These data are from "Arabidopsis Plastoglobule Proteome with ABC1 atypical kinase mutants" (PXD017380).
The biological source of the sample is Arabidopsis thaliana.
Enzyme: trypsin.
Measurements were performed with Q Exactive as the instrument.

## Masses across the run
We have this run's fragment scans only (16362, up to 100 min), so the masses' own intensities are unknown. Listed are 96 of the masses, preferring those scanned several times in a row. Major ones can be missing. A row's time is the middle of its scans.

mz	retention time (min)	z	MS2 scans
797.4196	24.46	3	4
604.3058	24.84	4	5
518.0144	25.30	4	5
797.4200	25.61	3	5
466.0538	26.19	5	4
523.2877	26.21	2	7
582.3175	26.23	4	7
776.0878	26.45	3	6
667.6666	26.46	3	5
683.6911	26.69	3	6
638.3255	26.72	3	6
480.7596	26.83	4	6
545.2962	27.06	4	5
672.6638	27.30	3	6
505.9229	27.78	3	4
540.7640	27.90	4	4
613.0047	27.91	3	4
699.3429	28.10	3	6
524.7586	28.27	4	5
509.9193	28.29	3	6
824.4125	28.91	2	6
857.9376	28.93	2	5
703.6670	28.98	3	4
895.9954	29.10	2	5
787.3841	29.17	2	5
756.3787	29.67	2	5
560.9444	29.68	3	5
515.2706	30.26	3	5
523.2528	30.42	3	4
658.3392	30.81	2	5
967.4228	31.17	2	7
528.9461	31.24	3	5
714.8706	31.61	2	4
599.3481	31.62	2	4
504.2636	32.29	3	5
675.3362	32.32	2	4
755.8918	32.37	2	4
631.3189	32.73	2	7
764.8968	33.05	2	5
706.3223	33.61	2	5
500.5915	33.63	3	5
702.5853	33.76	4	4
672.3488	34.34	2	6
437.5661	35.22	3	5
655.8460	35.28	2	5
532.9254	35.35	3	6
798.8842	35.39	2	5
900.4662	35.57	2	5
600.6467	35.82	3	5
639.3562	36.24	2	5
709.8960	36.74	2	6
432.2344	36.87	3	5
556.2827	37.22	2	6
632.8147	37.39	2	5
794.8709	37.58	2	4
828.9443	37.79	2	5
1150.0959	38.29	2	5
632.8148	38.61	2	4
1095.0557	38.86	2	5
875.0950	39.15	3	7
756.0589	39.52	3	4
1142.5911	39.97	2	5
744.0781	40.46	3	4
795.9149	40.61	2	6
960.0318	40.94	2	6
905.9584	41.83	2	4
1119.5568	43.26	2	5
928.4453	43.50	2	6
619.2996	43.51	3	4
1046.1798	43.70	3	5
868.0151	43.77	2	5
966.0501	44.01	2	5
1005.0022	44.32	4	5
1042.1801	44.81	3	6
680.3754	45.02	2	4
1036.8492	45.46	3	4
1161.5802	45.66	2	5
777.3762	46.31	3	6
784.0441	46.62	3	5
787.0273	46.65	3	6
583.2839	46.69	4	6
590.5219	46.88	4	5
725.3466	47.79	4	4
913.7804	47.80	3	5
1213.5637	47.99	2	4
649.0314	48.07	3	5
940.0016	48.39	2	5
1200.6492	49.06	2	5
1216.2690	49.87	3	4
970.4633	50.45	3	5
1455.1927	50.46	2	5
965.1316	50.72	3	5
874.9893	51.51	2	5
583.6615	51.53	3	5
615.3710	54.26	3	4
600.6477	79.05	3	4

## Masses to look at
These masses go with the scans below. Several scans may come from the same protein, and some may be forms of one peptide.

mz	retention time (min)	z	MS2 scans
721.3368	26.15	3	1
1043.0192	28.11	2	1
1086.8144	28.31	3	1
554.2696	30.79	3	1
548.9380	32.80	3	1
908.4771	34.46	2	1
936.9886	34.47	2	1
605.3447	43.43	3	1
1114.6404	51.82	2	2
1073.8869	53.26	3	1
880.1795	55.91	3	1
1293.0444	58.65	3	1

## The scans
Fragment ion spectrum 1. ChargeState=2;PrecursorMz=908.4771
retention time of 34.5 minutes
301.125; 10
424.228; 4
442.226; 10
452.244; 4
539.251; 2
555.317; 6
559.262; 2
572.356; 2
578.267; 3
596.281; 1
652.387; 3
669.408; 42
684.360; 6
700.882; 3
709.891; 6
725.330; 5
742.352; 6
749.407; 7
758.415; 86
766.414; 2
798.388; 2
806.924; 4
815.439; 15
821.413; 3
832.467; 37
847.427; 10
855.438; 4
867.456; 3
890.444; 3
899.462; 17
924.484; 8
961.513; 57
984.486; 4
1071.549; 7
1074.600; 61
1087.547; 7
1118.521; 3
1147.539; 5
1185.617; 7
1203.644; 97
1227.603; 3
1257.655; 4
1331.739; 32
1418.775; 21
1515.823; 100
What each peak is:
555.317: PSKEI internal
572.356: y5
596.281: b5-NH3
652.387: y6-NH3
669.408: y6
684.360: PSKEIE internal
700.882: y12-H2O 2+
709.891: y12 2+
725.330: b6-NH3
742.352: b6
749.407: y13-H2O 2+
758.415: y13 2+
806.924: y14-NH3 2+
815.439: y14 2+
821.413: b14 2+
832.467: y7
855.438: b7
899.462: p-H2O 2+
961.513: y8
984.486: b8
1074.600: y9
1147.539: b9
1185.617: y10-H2O
1203.644: y10
1331.739: y11
1418.775: y12
1515.823: y13
Peptide call: WNPSKEIEYPGQVLR [0.99]
Source protein: Oxygen-evolving enhancer protein 2-1, chloroplastic (PSBP1, Q42029)

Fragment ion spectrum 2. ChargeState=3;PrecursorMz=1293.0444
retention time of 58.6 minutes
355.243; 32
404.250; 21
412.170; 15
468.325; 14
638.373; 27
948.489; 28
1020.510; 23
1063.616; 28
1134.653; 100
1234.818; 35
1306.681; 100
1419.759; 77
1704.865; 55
What each peak is:
404.250: y4
468.325: b4
948.489: y8
1063.616: b10
1134.653: b11
1306.681: y12
1419.759: y13
Peptide call: IIQLPQGELAAPTNDINTTVALALLTSVAYFYAGLSK [0.60] / something unlisted [0.40]
Source protein: ATP synthase subunit a, chloroplastic (atpI, P56758), if the peptide is right

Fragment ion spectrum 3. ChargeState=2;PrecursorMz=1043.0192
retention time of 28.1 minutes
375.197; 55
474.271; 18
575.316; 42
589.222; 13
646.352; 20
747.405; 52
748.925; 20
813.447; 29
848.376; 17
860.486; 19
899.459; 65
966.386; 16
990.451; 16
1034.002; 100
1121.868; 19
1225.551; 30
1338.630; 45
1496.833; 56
What each peak is:
375.197: y4
474.271: y5
575.316: y6
646.352: y7
747.405: y8
748.925: y15 2+
813.447: y16 2+
860.486: y9
899.459: y18 2+
966.386: b10-H2O
1034.002: p-H2O 2+
1225.551: b12
1338.630: b13
1496.833: y15
Peptide call: TADGDEGGKH[+15.9949]QLITATVNGGK [0.35] / something unlisted [0.65]
Source protein: Oxygen-evolving enhancer protein 2-1, chloroplastic (PSBP1, Q42029) (or a close relative), if the peptide is right

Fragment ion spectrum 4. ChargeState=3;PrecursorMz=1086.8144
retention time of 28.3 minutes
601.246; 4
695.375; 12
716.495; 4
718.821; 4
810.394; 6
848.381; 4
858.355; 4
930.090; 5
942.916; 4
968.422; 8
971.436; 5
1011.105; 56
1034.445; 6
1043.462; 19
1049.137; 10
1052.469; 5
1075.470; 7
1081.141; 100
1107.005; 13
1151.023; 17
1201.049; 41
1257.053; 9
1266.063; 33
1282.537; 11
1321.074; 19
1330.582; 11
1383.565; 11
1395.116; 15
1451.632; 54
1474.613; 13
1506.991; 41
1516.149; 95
What each peak is:
601.246: b5
695.375: y6
810.394: y7
858.355: b7
942.916: y16 2+
1011.105: y26 3+
1034.445: y18-NH3 2+
1081.141: p-NH3 3+
1107.005: y19 2+
1201.049: y21 2+
1257.053: y22-NH3 2+
1282.537: b22 2+
1321.074: y23-NH3 2+
1451.632: y25 2+
1474.613: b26-NH3 2+
1516.149: y26 2+
Peptide call: NIEDEQETSKAENNETERESDDSNLSFK [0.90]
Source protein: NAD(P)H-quinone oxidoreductase subunit S, chloroplastic (ndhS, Q9T0A4)

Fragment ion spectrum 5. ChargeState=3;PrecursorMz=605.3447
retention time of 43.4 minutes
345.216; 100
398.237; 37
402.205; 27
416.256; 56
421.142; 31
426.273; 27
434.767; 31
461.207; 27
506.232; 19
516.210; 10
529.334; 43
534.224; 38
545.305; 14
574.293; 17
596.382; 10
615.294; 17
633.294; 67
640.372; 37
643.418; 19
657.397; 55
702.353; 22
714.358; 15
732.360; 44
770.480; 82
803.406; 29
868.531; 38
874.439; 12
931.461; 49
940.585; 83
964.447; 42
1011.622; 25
What each peak is:
345.216: y3
398.237: y4-H2O
416.256: y4
421.142: b4
426.273: LQLA internal
506.232: a5
516.210: b5-H2O
529.334: y5
534.224: b5
633.294: b6
640.372: y6-NH3
657.397: y6
714.358: b7-H2O
732.360: b7
770.480: y7
803.406: b8
874.439: b9
931.461: b10
940.585: y9
1011.622: y10
Peptide call: SAM[+15.9949]DIVVAAGLLQLAPTK [0.99]
Source protein: Peroxisomal membrane protein 11D (PEX11D, O80845)

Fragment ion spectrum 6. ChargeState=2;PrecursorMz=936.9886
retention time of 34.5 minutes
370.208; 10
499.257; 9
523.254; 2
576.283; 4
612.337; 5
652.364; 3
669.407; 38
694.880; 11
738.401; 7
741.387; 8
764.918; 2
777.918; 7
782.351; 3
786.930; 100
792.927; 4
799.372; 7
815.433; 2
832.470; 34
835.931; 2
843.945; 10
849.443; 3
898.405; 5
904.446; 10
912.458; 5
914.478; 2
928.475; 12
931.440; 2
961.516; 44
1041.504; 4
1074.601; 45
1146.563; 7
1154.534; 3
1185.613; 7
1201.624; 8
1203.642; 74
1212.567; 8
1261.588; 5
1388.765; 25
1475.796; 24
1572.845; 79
Against scan 1, this peptide measures about 57.02 Da heavier. Shared peaks include scan 1's y6, y7, y8, y9 and y10. Shifted by that mass: that scan's b6 to 799.372, b7 to 912.458, b8 to 1041.504, y11 to 1388.765, y12 to 1475.796.
What each peak is:
370.208: PSK[+57.0215] internal
612.337: PSK[+57.0215]EI internal
669.407: y6
694.880: y11 2+
738.401: y12 2+
777.918: y13-H2O 2+
782.351: b6-NH3
786.930: y13 2+
799.372: b6
815.433: y7-NH3
832.470: y7
843.945: y14 2+
912.458: b7
928.475: p-NH3 2+
961.516: y8
1041.504: b8
1074.601: y9
1185.613: y10-H2O
1203.642: y10
1388.765: y11
1475.796: y12
1572.845: y13
Peptide call: WNPSK[+57.0215]EIEYPGQVLR [0.75] / something unlisted [0.25]
Source protein: Oxygen-evolving enhancer protein 2-1, chloroplastic (PSBP1, Q42029), if the peptide is right

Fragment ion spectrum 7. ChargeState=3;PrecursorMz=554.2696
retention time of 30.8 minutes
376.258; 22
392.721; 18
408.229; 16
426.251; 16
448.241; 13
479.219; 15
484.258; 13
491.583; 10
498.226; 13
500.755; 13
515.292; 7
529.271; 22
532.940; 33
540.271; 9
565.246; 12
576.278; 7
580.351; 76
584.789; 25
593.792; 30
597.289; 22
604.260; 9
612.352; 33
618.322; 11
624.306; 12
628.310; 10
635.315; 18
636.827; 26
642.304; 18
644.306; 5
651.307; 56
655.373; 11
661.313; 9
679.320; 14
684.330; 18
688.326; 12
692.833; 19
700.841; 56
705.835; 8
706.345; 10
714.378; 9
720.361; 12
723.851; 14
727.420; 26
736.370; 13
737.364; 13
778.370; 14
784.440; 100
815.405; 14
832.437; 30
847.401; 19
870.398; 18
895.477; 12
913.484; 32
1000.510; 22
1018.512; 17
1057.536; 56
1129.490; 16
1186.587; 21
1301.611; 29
What each peak is:
376.258: y3
392.721: y7 2+
448.241: y8-H2O 2+
500.755: y9 2+
529.271: y10 2+
532.940: p-CH4SO 3+
540.271: b5-CH4SO
580.351: y5
584.789: y11-H2O 2+
593.792: y11 2+
597.289: b6-CH4SO
604.260: b5
642.304: y12-H2O 2+
651.307: y12 2+
700.841: y13 2+
727.420: y6
784.440: y7
895.477: y8-H2O
913.484: y8
1000.510: y9
1057.536: y10
1186.587: y11
1301.611: y12
Peptide call: M[+15.9949]IVDEGSEGFGFTKK [0.99]
Source protein: hypothetical protein (AN1_LOCUS6189, A0A654EN28)

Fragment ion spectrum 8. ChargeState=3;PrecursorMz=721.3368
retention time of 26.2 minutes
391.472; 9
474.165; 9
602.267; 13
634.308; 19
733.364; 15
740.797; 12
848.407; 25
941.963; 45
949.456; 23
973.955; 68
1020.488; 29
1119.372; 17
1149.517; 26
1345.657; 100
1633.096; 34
What each peak is:
474.165: PDNM[+15.9949] internal
602.267: PDNM[+15.9949]K internal
634.308: y6
733.364: y7
848.407: y8
941.963: y18-CH4SO 2+
949.456: y9
973.955: y18 2+
1020.488: y10
1149.517: y11
1345.657: y13
Peptide call: TNPDNM[+15.9949]KPVEATDVESAAEK [0.90]
Source protein: CASP-like protein 4B1 (At2g38480, Q8LE26)

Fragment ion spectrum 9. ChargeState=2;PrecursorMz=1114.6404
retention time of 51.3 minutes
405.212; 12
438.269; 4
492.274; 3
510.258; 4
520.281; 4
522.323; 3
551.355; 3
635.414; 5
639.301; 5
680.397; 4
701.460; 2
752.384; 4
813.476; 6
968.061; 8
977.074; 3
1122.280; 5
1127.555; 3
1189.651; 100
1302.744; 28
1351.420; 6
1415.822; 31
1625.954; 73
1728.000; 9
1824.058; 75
What each peak is:
405.212: b3
438.269: LPIN internal
510.258: y4
551.355: PINIL internal
635.414: PTPILL internal
639.301: y5
680.397: PINILE internal
752.384: y6
813.476: y14 2+
1189.651: y10
1302.744: y11
1415.822: y12
1625.954: y14
1824.058: y16
Peptide call: YIQPTPILLPINILEDFTK [0.90]
Source protein: ATP synthase subunit a, chloroplastic (atpI, P56758)

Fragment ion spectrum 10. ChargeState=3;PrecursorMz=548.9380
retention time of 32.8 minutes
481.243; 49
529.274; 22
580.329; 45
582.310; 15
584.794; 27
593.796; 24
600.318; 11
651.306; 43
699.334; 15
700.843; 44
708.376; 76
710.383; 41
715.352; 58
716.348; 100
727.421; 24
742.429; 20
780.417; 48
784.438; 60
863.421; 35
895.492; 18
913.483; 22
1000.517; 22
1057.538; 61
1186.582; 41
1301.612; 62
Relative to scan 7, this peptide measures about 15.99 Da lighter. Recurring here: scan 7's y9, y10, y10 2+, y11, y11 2+, y12, y12 2+ and y13 2+.
What each peak is:
529.274: y10 2+
584.794: y11-H2O 2+
593.796: y11 2+
651.306: y12 2+
700.843: y13 2+
727.421: y6
784.438: y7
913.483: y8
1000.517: y9
1057.538: y10
1186.582: y11
1301.612: y12
Peptide call: MIVDEGSEGFGFTKK [0.99]
Source protein: hypothetical protein (AN1_LOCUS6189, A0A654EN28)

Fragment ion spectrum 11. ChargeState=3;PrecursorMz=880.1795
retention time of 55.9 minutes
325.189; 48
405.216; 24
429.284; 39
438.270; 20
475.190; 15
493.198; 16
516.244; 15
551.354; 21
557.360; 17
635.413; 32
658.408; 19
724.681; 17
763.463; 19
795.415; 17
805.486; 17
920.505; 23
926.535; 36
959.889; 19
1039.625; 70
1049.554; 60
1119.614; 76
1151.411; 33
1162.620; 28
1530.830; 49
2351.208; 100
Compared with scan 9, this peptide measures about 410.25 Da heavier. The peaks in common include scan 9's b3. Moved by the same mass: scan 9's y4 to 920.505 (y8 here), y5 to 1049.554 (y9 here), y6 to 1162.620 (y10 here).
What each peak is:
325.189: PIN internal
405.216: b3
438.270: LPIN internal
551.354: PINIL internal
557.360: y5
635.413: PTPILL internal
658.408: y6
805.486: y7
920.505: y8
926.535: b8
1039.625: b9
1049.554: y9
1162.620: y10
Peptide call: YIQPTPILLPINILEDFTKPLSL [0.90]
Source protein: ATP synthase subunit a, chloroplastic (atpI, P56758)

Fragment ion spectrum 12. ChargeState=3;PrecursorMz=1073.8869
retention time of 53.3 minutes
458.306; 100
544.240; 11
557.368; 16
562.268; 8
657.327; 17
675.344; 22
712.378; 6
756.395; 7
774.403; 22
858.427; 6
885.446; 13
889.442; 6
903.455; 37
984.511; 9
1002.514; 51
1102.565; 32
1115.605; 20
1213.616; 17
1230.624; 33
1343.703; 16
What each peak is:
458.306: y4
544.240: b5-H2O
557.368: y5
657.327: b6-H2O
675.344: b6
756.395: b7-H2O
774.403: b7
885.446: b8-H2O
903.455: b8
984.511: b9-H2O
1002.514: b9
1102.565: y10
1115.605: b10
1213.616: y11-NH3
1230.624: y11
1343.703: y12
Peptide call: PFSETLVEVLYNINEQLQTDDVDVPLTK [0.90]
Source protein: ATP synthase gamma chain 1, chloroplastic (ATPC1, Q01908)

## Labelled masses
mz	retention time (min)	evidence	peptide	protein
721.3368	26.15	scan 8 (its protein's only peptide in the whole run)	TNPDNM[+15.9949]KPVEATDVESAAEK	At2g38480 (rests on one peptide)
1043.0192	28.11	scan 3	TADGDEGGKH[+15.9949]QLITATVNGGK (only a guess)	PSBP1 (or a close relative), if the peptide is right
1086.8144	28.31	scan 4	NIEDEQETSKAENNETERESDDSNLSFK	ndhS
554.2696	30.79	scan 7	M[+15.9949]IVDEGSEGFGFTKK	hypothetical protein (A0A654EN28)
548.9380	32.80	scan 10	MIVDEGSEGFGFTKK	hypothetical protein (A0A654EN28)
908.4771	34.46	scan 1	WNPSKEIEYPGQVLR	PSBP1
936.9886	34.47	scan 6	WNPSK[+57.0215]EIEYPGQVLR (uncertain)	PSBP1, if the peptide is right
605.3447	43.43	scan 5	SAM[+15.9949]DIVVAAGLLQLAPTK	PEX11D
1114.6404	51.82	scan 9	YIQPTPILLPINILEDFTK	atpI
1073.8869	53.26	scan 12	PFSETLVEVLYNINEQLQTDDVDVPLTK	ATPC1
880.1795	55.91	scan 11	YIQPTPILLPINILEDFTKPLSL	atpI
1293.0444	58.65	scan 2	IIQLPQGELAAPTNDINTTVALALLTSVAYFYAGLSK (uncertain)	atpI, if the peptide is right

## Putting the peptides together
- Scans 9 and 11: 2 peptides of ATP synthase subunit a, chloroplastic (atpI, P56758). These scans cover residues 166-188 of its 249 residues. Scan 2 may belong here too.